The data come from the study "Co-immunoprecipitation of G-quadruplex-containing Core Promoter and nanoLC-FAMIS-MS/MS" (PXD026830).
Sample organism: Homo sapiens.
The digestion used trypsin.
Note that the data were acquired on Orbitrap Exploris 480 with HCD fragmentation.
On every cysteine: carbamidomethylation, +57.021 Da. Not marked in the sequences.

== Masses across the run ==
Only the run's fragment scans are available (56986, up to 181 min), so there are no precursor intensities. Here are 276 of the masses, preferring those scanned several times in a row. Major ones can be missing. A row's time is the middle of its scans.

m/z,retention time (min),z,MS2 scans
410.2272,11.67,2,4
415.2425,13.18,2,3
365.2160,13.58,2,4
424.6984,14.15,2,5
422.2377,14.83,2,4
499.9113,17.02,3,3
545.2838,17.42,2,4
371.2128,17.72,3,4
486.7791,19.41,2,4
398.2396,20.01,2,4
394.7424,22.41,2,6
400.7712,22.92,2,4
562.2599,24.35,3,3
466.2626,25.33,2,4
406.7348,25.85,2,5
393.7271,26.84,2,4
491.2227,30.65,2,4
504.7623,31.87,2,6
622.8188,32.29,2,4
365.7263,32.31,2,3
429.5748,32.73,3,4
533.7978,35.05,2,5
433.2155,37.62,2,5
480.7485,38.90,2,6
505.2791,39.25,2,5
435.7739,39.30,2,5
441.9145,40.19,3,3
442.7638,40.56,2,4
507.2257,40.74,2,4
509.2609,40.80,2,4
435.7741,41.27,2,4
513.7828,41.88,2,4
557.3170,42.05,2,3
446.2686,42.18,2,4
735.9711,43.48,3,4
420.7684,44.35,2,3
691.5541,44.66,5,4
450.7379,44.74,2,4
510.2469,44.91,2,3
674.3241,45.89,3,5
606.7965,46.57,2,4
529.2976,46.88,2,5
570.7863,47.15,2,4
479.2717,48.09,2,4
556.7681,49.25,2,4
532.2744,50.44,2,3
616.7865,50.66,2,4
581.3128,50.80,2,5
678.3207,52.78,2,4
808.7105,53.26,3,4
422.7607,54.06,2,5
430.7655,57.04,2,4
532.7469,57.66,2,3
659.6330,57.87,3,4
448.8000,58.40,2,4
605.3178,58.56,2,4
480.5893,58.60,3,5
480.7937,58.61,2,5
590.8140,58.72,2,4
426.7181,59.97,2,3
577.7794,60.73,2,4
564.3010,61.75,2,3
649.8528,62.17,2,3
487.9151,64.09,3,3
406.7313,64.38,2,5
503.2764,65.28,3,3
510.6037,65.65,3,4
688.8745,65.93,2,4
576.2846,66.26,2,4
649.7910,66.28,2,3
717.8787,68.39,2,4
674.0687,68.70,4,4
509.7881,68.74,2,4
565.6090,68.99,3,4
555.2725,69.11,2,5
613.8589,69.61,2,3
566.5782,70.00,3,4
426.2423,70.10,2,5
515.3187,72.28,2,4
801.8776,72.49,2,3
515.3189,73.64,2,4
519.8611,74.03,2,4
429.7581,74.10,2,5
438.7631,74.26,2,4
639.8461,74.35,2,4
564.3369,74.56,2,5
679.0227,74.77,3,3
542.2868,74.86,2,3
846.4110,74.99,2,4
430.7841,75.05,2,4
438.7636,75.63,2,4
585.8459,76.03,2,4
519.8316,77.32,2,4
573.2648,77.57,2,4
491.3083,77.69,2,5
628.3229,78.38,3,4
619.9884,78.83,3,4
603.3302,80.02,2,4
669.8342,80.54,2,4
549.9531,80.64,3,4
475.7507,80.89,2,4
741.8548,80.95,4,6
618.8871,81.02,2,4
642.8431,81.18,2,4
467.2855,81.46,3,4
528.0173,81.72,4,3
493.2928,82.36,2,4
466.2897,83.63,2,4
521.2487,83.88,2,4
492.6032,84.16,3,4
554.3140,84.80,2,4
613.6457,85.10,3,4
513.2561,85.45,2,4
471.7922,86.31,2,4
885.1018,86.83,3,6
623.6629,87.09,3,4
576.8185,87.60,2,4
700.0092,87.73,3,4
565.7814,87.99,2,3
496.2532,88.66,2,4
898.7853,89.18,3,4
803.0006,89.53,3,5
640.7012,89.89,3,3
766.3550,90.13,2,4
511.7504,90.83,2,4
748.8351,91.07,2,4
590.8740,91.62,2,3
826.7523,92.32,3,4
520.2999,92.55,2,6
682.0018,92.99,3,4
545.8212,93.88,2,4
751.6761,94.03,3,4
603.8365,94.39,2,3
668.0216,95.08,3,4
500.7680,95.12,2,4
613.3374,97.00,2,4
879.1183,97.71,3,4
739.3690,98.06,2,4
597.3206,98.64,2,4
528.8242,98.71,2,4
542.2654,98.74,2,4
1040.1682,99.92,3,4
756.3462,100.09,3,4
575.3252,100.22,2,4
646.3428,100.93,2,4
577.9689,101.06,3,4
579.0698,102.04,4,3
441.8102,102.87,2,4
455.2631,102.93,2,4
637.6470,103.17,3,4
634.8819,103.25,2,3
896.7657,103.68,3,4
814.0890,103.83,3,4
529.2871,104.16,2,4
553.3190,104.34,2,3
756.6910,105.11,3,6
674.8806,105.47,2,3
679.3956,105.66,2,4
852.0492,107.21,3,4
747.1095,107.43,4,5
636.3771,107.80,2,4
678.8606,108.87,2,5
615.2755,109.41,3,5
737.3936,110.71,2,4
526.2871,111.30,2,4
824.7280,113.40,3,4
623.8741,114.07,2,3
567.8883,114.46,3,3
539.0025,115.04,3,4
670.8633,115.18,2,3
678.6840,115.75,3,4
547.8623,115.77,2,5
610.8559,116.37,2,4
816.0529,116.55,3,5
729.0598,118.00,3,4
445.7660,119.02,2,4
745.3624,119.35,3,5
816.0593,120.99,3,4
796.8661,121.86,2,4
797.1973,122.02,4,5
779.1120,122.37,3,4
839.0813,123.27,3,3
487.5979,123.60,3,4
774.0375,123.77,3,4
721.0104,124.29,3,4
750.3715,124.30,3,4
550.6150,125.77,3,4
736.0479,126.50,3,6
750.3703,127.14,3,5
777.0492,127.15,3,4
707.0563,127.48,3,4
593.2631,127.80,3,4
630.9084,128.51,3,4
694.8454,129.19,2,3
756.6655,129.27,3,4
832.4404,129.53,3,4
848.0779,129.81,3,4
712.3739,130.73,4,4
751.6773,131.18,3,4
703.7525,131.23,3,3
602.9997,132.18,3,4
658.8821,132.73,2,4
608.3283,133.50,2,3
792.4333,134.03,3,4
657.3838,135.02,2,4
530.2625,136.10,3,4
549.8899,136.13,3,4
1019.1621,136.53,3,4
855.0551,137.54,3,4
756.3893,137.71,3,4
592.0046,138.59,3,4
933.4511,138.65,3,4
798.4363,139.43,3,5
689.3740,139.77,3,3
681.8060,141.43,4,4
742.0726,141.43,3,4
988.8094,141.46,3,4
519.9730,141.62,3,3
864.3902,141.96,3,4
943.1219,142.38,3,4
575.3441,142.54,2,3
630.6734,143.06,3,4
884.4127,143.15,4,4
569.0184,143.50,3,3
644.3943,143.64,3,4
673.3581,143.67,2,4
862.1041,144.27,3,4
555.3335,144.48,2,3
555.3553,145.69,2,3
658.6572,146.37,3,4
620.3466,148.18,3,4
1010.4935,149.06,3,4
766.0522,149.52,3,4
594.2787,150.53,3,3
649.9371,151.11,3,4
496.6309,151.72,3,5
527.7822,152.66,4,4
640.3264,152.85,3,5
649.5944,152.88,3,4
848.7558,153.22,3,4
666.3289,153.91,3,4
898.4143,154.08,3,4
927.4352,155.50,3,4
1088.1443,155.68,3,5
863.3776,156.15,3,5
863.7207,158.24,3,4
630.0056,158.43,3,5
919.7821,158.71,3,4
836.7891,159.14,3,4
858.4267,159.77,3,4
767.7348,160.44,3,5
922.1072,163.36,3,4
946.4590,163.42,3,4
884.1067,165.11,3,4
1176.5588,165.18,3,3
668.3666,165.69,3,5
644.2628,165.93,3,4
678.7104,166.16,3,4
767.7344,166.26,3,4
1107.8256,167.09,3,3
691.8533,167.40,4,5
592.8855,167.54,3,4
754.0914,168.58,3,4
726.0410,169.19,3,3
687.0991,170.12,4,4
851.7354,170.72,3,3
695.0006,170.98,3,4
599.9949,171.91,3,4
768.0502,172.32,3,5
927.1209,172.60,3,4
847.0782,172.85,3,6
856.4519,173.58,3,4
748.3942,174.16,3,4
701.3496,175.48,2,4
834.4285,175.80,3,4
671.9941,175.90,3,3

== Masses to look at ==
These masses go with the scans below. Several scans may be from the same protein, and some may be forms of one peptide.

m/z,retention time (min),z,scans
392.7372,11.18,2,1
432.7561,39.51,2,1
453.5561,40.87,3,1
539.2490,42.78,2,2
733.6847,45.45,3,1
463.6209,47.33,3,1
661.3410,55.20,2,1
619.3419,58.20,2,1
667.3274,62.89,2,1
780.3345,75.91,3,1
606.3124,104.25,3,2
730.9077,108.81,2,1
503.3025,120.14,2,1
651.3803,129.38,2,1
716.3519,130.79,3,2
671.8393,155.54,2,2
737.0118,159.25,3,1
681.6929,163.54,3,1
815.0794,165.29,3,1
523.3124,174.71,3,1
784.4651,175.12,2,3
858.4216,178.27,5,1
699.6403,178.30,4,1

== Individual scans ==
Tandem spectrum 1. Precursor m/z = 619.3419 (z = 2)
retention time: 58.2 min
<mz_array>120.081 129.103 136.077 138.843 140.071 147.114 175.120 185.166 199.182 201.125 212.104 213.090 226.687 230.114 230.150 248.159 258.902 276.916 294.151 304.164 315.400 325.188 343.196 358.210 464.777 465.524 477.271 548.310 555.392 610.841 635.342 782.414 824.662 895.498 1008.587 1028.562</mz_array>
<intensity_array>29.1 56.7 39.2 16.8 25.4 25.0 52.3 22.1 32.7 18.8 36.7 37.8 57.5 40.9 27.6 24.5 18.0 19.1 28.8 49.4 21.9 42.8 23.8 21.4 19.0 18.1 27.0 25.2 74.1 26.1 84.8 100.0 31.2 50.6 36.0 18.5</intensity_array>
Match: QTLLFSATQTK
Match probability: 0.99
Competing matches: none close
Assignments: 147.114 is y1, 248.159 is y2, 477.271 is y4, 548.310 is y5, 635.342 is y6, 782.414 is y7, 895.498 is y8, 1008.587 is y9, 230.114 is b2, 343.196 is b3, 129.103 is y1-H2O, 230.150 is y2-H2O, 358.210 is y3-H2O, 212.104 is b2-H2O, 213.090 is b2-NH3, 325.188 is b3-H2O, 610.841 is p-NH3 2+, 120.081 is F immonium

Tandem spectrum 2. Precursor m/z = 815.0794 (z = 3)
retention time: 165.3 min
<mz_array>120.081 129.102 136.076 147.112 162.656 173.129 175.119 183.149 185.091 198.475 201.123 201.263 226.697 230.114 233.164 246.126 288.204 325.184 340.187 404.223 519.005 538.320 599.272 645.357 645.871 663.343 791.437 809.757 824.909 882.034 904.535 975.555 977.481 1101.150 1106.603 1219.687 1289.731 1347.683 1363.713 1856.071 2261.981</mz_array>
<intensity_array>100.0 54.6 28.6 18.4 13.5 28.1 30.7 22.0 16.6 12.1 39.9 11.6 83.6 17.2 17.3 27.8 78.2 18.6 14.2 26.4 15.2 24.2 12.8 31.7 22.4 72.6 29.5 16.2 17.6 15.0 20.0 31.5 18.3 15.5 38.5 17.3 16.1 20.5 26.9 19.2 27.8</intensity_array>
Match: QTLFEDSFQQIMALKPYDLR
Match probability: 0.99
Competing matches: none close
Assignments: 175.119 is y1, 288.204 is y2, 663.343 is y5, 791.437 is y6, 904.535 is y7, 975.555 is y8, 1106.603 is y9, 1219.687 is y10, 977.481 is y16 2+, 230.114 is b2, 325.184 is b3-H2O, 120.081 is F immonium, 136.076 is Y immonium

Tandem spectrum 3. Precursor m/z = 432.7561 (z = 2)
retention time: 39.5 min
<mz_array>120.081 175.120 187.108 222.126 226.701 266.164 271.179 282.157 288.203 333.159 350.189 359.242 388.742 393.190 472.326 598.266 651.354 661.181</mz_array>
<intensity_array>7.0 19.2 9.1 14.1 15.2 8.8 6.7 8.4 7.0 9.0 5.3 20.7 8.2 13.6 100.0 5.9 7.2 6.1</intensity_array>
Match: GPHTLALR
Match probability: 0.98
Competing matches: none close
Assignments: 175.120 is y1, 288.203 is y2, 359.242 is y3, 472.326 is y4, 393.190 is b4, 271.179 is y2-NH3

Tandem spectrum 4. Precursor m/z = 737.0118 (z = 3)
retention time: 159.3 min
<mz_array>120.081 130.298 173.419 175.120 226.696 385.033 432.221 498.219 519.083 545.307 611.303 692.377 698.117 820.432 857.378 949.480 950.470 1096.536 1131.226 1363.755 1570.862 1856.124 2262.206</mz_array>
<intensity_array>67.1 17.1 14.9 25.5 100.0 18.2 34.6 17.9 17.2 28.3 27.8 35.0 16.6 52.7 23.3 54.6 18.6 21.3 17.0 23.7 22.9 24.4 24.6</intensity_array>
Match: PVEDGIMDAANFEQFLQER
Match probability: 0.99
Competing matches: none close
Assignments: 175.120 is y1, 432.221 is y3, 545.307 is y4, 692.377 is y5, 820.432 is y6, 949.480 is y7, 1096.536 is y8, 498.219 is b5, 611.303 is b6, 857.378 is b8, 120.081 is F immonium

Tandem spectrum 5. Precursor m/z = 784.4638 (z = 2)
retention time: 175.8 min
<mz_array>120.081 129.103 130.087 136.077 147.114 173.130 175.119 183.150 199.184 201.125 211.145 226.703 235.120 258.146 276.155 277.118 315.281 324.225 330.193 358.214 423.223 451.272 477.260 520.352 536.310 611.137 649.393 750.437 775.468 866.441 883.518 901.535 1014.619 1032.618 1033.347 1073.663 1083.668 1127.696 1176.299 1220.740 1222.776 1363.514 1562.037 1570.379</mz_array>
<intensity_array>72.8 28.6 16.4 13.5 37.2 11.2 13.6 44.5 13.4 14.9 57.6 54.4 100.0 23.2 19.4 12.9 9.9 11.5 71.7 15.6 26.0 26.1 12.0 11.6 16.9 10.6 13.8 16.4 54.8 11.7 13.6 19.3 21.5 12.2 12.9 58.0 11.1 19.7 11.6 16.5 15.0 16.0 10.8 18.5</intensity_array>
Match: HPLFPLLTLLFEK
Match probability: 0.99
Competing matches: none close
Assignments: 147.114 is y1, 276.155 is y2, 423.223 is y3, 536.310 is y4, 649.393 is y5, 750.437 is y6, 1073.663 is y9, 1220.740 is y10, 235.120 is b2, 1032.618 is b9, 129.103 is y1-H2O, 130.087 is y1-NH3, 258.146 is y2-H2O, 330.193 is b3-H2O, 477.260 is b4-H2O, 901.535 is b8-H2O, 451.272 is b8-H2O 2+, 1014.619 is b9-H2O, 1127.696 is b10-H2O, 775.468 is p-H2O 2+, 183.150 is internal PL-CO, 211.145 is internal PL, 277.118 is internal FE, 358.214 is internal PLF, 120.081 is F immonium

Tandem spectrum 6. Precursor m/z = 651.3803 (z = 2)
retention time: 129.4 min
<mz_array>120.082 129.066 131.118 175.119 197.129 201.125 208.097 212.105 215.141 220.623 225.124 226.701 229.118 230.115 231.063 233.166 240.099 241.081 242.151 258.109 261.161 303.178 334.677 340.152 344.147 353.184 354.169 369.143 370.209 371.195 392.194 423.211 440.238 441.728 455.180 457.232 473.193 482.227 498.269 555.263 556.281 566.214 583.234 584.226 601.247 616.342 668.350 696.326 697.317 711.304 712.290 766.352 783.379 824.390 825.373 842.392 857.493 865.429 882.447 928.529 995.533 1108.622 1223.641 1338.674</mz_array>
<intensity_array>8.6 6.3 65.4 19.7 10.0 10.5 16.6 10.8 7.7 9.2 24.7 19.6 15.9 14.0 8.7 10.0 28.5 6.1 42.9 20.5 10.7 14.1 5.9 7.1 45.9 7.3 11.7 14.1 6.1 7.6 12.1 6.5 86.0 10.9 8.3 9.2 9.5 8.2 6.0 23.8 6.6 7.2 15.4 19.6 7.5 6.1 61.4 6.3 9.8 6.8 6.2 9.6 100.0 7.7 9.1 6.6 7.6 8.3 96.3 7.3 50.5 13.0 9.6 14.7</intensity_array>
Match: LFLALQALEGAR
Match probability: 0.80
Competing matches: none close
Assignments: 175.119 is y1, 303.178 is y3, 616.342 is y6, 857.493 is y8, 928.529 is y9, 261.161 is b2, 233.166 is a2, 120.082 is F immonium
Another precursor seems to contribute: LQQELDDLLVDLDHQR, 3+, precursor 650.67. Ions: 242.151 is b2, 370.209 is b3, 440.238 is y3, 555.263 is y4, 668.350 is y5, 783.379 is y6, 842.392 is b7, 882.447 is y7, 995.533 is y8, 1108.622 is y9, 1223.641 is y10, 1338.674 is y11

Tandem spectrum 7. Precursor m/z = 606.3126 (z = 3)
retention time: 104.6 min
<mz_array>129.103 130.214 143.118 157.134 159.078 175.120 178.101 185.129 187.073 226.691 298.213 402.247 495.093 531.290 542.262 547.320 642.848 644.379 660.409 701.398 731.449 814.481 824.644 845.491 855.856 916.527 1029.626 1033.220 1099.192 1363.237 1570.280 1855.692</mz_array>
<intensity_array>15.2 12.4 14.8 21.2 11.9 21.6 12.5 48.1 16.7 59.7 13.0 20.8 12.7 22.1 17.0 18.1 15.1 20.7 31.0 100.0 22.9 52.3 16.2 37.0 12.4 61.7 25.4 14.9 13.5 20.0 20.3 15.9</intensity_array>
Match: unidentified

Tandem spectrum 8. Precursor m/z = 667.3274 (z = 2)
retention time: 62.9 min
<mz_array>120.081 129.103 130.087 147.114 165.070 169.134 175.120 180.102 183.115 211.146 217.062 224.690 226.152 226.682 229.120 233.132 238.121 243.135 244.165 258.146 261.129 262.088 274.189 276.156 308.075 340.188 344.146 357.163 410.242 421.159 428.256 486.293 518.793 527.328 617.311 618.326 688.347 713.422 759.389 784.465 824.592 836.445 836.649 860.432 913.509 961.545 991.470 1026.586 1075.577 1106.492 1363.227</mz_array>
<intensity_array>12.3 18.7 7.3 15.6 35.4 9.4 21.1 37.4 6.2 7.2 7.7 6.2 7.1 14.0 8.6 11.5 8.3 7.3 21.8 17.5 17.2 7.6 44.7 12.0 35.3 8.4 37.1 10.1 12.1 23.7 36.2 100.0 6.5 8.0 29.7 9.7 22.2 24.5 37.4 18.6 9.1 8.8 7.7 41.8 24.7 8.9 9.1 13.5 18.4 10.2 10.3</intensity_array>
Match: M[+15.9949]CLEANIPLEK
Match probability: 0.99
Competing matches: none close
Assignments: 147.114 is y1, 276.156 is y2, 486.293 is y4, 713.422 is y6, 784.465 is y7, 913.509 is y8, 1026.586 is y9, 308.075 is b2, 421.159 is b3, 129.103 is y1-H2O, 130.087 is y1-NH3, 258.146 is y2-H2O, 357.163 is b3-CH4SO, 340.188 is internal PLE
Another precursor seems to contribute: IDDMTAAPMDVR, 2+, precursor 667.81. Ions: 175.120 is y1, 229.120 is b2, 274.189 is y2, 344.146 is b3, 617.311 is y5, 688.347 is y6, 759.389 is y7, 860.432 is y8, 991.470 is y9

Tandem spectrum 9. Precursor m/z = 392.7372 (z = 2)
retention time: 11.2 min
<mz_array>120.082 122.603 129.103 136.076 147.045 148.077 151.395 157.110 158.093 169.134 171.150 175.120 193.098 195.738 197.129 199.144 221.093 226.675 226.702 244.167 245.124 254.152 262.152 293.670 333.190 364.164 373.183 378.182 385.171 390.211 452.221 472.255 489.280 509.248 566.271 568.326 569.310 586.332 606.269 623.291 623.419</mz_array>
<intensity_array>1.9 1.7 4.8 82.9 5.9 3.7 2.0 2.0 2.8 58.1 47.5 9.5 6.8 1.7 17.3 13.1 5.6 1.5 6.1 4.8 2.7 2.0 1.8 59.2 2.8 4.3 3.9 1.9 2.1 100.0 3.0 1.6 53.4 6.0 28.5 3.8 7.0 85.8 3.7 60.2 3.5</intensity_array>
Match: VVPVGASR
Match probability: 0.99
Competing matches: none close
Assignments: 175.120 is y1, 262.152 is y2, 333.190 is y3, 390.211 is y4, 489.280 is y5, 586.332 is y6, 293.670 is y6 2+, 199.144 is b2, 157.110 is y1-H2O, 158.093 is y1-NH3, 245.124 is y2-NH3, 373.183 is y4-NH3, 472.255 is y5-NH3, 568.326 is y6-H2O, 569.310 is y6-NH3, 171.150 is a2, 169.134 is internal VP-CO, 197.129 is internal VP, 254.152 is internal PVG

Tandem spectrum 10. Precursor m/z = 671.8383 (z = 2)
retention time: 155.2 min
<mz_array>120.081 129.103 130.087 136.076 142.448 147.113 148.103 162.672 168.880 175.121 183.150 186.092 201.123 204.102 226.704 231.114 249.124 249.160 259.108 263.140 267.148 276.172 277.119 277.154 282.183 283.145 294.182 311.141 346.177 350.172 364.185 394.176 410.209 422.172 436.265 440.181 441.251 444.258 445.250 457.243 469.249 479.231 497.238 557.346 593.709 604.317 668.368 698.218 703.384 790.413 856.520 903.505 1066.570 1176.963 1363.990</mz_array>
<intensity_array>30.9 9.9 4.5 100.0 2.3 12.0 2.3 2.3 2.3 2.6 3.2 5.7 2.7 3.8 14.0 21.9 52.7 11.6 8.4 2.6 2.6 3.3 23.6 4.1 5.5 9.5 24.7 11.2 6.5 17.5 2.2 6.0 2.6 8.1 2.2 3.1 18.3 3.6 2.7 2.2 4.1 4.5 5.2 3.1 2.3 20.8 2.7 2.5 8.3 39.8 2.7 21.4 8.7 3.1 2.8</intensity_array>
Match: EFYLSVYFFK
Match probability: 0.99
Competing matches: none close
Assignments: 147.113 is y1, 294.182 is y2, 441.251 is y3, 604.317 is y4, 703.384 is y5, 790.413 is y6, 903.505 is y7, 1066.570 is y8, 277.119 is b2, 440.181 is b3, 129.103 is y1-H2O, 130.087 is y1-NH3, 276.172 is y2-H2O, 277.154 is y2-NH3, 259.108 is b2-H2O, 422.172 is b3-H2O, 249.124 is a2, 201.123 is internal LS, 263.140 is internal VY, 283.145 is internal FY-CO, 311.141 is internal FY, 346.177 is internal YLS-H2O, 350.172 is internal SVY, 364.185 is internal YLS, 410.209 is internal VYF, 497.238 is internal SVYF, 120.081 is F immonium, 136.076 is Y immonium

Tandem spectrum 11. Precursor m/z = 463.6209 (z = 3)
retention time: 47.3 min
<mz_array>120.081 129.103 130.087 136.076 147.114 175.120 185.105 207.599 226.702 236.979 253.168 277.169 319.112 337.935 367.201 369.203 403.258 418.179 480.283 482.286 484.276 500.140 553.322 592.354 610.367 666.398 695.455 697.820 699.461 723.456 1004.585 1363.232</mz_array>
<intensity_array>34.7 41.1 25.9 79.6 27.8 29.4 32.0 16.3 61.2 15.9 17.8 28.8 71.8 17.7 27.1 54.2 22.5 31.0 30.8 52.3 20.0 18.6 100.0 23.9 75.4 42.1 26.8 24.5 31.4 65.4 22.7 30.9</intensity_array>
Match: LRPGVSILALHGR
Match probability: 0.99
Competing matches: none close
Assignments: 175.120 is y1, 369.203 is y3, 185.105 is y3 2+, 482.286 is y4, 553.322 is y5, 277.169 is y5 2+, 610.367 is b6, 723.456 is b7, 253.168 is b2-NH3, 592.354 is b6-H2O, 695.455 is a7

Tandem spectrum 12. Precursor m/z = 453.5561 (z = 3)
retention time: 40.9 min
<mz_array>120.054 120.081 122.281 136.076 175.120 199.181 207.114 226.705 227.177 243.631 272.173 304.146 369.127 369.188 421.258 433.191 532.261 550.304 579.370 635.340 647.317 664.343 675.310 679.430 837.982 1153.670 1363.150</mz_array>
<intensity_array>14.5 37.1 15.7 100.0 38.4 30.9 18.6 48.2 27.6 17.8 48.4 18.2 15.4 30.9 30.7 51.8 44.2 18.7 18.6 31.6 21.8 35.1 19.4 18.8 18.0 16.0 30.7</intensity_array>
Match: RM[+15.9949]EVYNEFVR
Match probability: 0.99
Competing matches: none close
Assignments: 175.120 is y1, 421.258 is y3, 550.304 is y4, 664.343 is y5, 304.146 is b2, 433.191 is b3, 532.261 is b4, 647.317 is y5-NH3, 120.081 is F immonium, 136.076 is Y immonium

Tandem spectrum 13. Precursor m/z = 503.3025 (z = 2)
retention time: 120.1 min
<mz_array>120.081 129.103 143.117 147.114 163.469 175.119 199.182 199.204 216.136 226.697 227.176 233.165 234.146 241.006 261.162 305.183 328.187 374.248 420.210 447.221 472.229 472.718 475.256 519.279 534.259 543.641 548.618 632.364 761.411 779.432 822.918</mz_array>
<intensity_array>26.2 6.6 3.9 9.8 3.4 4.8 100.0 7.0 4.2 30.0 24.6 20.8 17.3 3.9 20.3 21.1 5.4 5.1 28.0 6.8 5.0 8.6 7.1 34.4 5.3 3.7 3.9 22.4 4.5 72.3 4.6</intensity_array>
Match: LLFVEVASK
Match probability: 0.98
Competing matches: none close
Assignments: 147.114 is y1, 234.146 is y2, 305.183 is y3, 632.364 is y6, 779.432 is y7, 227.176 is b2, 374.248 is b3, 129.103 is y1-H2O, 216.136 is y2-H2O, 199.182 is a2, 233.165 is internal LF-CO, 261.162 is internal LF, 328.187 is internal VEV, 475.256 is internal FVEV, 120.081 is F immonium

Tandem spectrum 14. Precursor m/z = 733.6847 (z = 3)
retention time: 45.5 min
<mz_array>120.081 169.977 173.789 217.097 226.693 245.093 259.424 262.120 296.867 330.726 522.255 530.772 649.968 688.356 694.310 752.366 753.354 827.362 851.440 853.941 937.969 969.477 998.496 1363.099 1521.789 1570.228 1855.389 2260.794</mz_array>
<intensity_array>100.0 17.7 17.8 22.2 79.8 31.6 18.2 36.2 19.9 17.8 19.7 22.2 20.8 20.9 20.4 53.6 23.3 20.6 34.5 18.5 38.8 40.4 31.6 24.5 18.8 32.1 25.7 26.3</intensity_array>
Match: FNPDEDKQNLFVAGM[+15.9949]SDKK
Match probability: 0.60
Competing matches: none close
Assignments: 752.366 is y7, 851.440 is y8, 998.496 is y9, 969.477 is y17 2+, 262.120 is b2, 245.093 is b2-NH3, 120.081 is F immonium

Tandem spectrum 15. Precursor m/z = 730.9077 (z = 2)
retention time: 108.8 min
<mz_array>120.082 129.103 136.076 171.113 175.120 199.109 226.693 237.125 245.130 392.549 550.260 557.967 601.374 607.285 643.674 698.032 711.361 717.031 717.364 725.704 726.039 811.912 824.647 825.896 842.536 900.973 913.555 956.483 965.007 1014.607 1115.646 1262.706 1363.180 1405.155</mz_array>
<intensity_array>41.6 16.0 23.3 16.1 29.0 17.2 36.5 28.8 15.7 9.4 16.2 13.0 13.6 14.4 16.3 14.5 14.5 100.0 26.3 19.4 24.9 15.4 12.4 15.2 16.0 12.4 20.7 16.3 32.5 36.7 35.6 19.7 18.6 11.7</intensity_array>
Match: TPFTTAQLLALER
Match probability: 0.99
Competing matches: none close
Assignments: 175.120 is y1, 601.374 is y5, 913.555 is y8, 1014.607 is y9, 1115.646 is y10, 1262.706 is y11, 199.109 is b2, 171.113 is a2, 120.082 is F immonium

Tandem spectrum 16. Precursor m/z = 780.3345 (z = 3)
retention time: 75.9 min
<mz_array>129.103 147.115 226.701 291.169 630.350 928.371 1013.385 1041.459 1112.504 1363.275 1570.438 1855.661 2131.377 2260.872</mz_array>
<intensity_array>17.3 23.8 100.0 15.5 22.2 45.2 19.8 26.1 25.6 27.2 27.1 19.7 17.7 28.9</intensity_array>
Match: INM[+15.9949]PHEDCITALCFCNAEK
Match probability: 0.90
Competing matches: none close
Assignments: 147.115 is y1, 928.371 is y7, 1041.459 is y8, 1112.504 is y9, 1013.385 is b8, 129.103 is y1-H2O

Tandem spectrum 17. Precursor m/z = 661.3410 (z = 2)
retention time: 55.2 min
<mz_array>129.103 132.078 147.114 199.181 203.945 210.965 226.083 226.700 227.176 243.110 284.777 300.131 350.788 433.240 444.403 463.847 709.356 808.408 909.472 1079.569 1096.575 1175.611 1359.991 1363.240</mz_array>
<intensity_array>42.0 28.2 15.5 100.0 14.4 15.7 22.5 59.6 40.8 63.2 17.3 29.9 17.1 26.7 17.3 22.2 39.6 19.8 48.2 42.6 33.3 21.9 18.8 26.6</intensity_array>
Match: NQGLTVFETGQK
Match probability: 0.99
Competing matches: none close
Assignments: 147.114 is y1, 433.240 is y4, 709.356 is y6, 808.408 is y7, 909.472 is y8, 1079.569 is y10, 243.110 is b2, 300.131 is b3, 129.103 is y1-H2O, 226.083 is b2-NH3

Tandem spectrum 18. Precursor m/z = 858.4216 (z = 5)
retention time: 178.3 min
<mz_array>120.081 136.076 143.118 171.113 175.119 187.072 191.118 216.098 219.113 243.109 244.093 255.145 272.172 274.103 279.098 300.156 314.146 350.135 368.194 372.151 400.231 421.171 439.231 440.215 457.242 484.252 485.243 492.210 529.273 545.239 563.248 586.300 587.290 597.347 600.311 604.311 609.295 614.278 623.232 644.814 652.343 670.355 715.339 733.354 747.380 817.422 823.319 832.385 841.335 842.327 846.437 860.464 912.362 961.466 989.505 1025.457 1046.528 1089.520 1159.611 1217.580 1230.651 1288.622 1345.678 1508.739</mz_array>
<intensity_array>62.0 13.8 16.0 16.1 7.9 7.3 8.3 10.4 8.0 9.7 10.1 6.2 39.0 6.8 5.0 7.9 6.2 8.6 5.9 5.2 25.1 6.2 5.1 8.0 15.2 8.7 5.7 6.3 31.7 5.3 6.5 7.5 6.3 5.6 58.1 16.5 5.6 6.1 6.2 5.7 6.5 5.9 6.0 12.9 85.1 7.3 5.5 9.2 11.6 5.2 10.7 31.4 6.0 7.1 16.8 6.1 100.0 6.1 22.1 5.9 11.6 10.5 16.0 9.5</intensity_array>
Match: GLSQAFELDQQAFSVGLNQAIAFTGDAYDAIGELFAEQPR
Match probability: 0.99
Competing matches: none close
Assignments: 175.119 is y1, 272.172 is y2, 400.231 is y3, 529.273 is y4, 600.311 is y5, 747.380 is y6, 860.464 is y7, 989.505 is y8, 1046.528 is y9, 1159.611 is y10, 1230.651 is y11, 1345.678 is y12, 1508.739 is y13, 171.113 is b2, 457.242 is b5, 604.311 is b6, 733.354 is b7, 846.437 is b8, 961.466 is b9, 1089.520 is b10, 1217.580 is b11, 1288.622 is b12, 255.145 is y2-NH3, 368.194 is b4-H2O, 439.231 is b5-H2O, 440.215 is b5-NH3, 586.300 is b6-H2O, 715.339 is b7-H2O, 143.118 is a2, 187.072 is internal DA, 191.118 is internal AF-CO, 216.098 is internal SQ, 219.113 is internal AF, 243.109 is internal NQ, 244.093 is internal DQ, 274.103 is internal TGD, 279.098 is internal YD, 300.156 is internal DAI, 314.146 is internal NQA, 350.135 is internal DAY, 372.151 is internal DQQ, 421.171 is internal FTGD, 120.081 is F immonium, 136.076 is Y immonium

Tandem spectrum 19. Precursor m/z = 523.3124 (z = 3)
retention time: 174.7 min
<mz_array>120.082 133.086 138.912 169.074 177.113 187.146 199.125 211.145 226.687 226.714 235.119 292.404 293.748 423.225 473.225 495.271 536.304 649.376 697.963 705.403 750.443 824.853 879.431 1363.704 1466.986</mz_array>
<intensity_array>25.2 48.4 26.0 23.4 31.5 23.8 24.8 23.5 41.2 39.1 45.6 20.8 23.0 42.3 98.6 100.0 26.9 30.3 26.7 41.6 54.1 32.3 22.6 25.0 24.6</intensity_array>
The same neutral mass as scan 5, in a different charge state. Recurring here: scan 5's b2, y3, y4 and y6.
Match: HPLFPLLTLLFEK
Match probability: 0.99
Competing matches: none close
Assignments: 423.225 is y3, 536.304 is y4, 750.443 is y6, 235.119 is b2, 495.271 is b4, 705.403 is b6, 120.082 is F immonium

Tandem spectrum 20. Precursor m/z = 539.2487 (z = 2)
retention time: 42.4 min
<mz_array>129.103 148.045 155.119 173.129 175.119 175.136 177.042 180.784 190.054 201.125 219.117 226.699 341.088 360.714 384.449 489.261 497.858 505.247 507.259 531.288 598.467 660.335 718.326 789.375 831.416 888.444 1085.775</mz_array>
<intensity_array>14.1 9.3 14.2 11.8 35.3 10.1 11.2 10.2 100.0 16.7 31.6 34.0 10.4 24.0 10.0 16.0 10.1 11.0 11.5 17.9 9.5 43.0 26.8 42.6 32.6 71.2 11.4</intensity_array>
Match: [+42.0106]-M[+15.9949]VEEENIR
Match probability: 0.99
Competing matches: none close
Assignments: 175.119 is y1, 531.288 is y4, 660.335 is y5, 789.375 is y6, 888.444 is y7, 190.054 is b1

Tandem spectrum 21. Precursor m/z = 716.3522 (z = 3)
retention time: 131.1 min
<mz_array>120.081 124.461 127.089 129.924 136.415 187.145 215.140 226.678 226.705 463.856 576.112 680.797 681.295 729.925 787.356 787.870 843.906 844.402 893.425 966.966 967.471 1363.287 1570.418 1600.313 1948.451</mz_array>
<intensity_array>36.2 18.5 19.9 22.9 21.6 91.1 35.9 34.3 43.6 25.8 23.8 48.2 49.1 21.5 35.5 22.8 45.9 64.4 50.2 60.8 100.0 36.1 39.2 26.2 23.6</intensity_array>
Match: TLFVLNVPPYCTEESLSR with a sodium ion in place of a proton (+21.982 Da) (unlocalised)
Match probability: 0.40
Competing matches: none close
Assignments: 680.797 is y11 2+, 787.356 is y13 2+, 893.425 is y15 2+, 966.966 is y16 2+, 215.140 is b2, 187.145 is a2, 120.081 is F immonium, 681.295 is y11 2+ iso1, 967.471 is y16 2+ iso1

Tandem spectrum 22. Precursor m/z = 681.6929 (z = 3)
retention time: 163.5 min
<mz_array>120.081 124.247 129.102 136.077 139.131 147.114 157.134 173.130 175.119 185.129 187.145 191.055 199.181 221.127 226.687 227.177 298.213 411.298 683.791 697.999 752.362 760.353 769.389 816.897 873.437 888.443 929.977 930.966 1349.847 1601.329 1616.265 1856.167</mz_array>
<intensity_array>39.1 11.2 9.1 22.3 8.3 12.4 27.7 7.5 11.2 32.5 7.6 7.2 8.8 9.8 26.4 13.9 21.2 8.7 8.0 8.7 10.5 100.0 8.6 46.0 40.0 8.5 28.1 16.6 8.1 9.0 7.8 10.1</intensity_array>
Match: ALLLLPVEQGFTFSGICR plus a sodium ion in place of a proton (+21.982 Da), site not determined
Match probability: 0.40
Competing matches: none close
Assignments: 175.119 is y1, 760.353 is y13 2+, 816.897 is y14 2+, 873.437 is y15 2+, 929.977 is y16 2+, 185.129 is b2, 298.213 is b3, 411.298 is b4, 157.134 is a2, 199.181 is internal LL-CO, 227.177 is internal LL, 120.081 is F immonium

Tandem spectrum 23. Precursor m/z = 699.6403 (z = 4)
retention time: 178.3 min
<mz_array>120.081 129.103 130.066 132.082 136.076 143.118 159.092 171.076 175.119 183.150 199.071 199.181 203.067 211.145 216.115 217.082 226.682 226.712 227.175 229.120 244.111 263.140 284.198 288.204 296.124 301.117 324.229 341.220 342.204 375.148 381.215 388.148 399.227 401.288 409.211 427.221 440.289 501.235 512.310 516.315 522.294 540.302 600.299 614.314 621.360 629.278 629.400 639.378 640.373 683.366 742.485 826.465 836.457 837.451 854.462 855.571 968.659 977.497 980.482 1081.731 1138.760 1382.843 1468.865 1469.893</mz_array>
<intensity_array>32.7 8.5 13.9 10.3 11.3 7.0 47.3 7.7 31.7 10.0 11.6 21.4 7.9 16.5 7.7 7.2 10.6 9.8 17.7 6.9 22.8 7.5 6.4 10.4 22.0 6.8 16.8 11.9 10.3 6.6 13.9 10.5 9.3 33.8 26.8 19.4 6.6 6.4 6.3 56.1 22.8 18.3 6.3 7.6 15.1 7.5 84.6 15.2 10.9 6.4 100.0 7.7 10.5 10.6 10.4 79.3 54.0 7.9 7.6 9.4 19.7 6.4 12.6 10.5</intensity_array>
Match: ESPLIVNTMGWVSDQGLLLLIDLIR
Match probability: 0.99
Competing matches: none close
Assignments: 175.119 is y1, 288.204 is y2, 401.288 is y3, 516.315 is y4, 629.400 is y5, 742.485 is y6, 855.571 is y7, 968.659 is y8, 1081.731 is y9, 1138.760 is y10, 1468.865 is y13, 217.082 is b2, 427.221 is b4, 540.302 is b5, 639.378 is b6, 854.462 is b8, 199.071 is b2-H2O, 296.124 is b3-H2O, 409.211 is b4-H2O, 522.294 is b5-H2O, 621.360 is b6-H2O, 836.457 is b8-H2O, 837.451 is b8-NH3, 399.227 is a4, 512.310 is a5, 826.465 is a8, 183.150 is internal PL-CO, 199.181 is internal LI-CO, 203.067 is internal SD, 211.145 is internal PL, 216.115 is internal GW-CO, 227.175 is internal LI, 229.120 is internal ID, 244.111 is internal GW, 284.198 is internal GLL, 301.117 is internal DQG, 324.229 is internal PLI, 342.204 is internal LID, 375.148 is internal MGW, 388.148 is internal SDQG, 440.289 is internal LIVN, 159.092 is W immonium

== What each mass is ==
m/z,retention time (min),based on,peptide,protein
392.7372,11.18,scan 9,VVPVGASR,PPAN
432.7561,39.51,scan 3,GPHTLALR,PLEKHH3
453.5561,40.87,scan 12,RM[+15.9949]EVYNEFVR,DDX10
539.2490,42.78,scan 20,[+42.0106]-M[+15.9949]VEEENIR,WDR75
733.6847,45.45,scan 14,FNPDEDKQNLFVAGM[+15.9949]SDKK (uncertain),"CDC40, if the peptide is right"
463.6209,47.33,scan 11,LRPGVSILALHGR,DDX10
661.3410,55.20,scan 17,NQGLTVFETGQK,CDC40
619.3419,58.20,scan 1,QTLLFSATQTK,DDX10
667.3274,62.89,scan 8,M[+15.9949]CLEANIPLEK,CGGBP1
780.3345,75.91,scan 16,INM[+15.9949]PHEDCITALCFCNAEK,WDR75
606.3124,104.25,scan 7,unknown,-
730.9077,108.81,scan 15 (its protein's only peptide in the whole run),TPFTTAQLLALER,MSX1 (rests on one peptide)
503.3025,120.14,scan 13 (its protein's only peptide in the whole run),LLFVEVASK,LARP4 (rests on one peptide)
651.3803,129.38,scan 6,LFLALQALEGAR (uncertain),"PLEKHH3, if the peptide is right"
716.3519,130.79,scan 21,TLFVLNVPPYCTEESLSR with a sodium ion in place of a proton (+21.982 Da); the site is not settled (only a guess),"RRP7A, if the peptide is right"
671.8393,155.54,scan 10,EFYLSVYFFK,WDR75
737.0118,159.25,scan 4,PVEDGIMDAANFEQFLQER,RPL22
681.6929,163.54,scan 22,"ALLLLPVEQGFTFSGICR, carrying a sodium ion in place of a proton (+21.982 Da) at an undetermined site (only a guess)","NOL9, if the peptide is right"
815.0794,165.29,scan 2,QTLFEDSFQQIMALKPYDLR,WWP1
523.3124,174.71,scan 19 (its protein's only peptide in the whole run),HPLFPLLTLLFEK,PKNOX2 (rests on one peptide)
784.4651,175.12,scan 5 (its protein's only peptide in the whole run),HPLFPLLTLLFEK,PKNOX2 (rests on one peptide)
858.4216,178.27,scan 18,GLSQAFELDQQAFSVGLNQAIAFTGDAYDAIGELFAEQPR,SNX18
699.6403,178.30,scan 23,ESPLIVNTMGWVSDQGLLLLIDLIR,NOL9

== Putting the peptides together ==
- Scans 1, 11 and 12: 3 peptides of Probable ATP-dependent RNA helicase DDX10 (DDX10, Q13206). These scans cover residues 248-258, 336-348 and 354-363 of its 875 residues.
- Scans 10, 16 and 20: 3 peptides of WD repeat-containing protein 75 (WDR75, Q8IWA0). These scans cover residues 1-8, 175-184 and 437-455 of its 830 residues.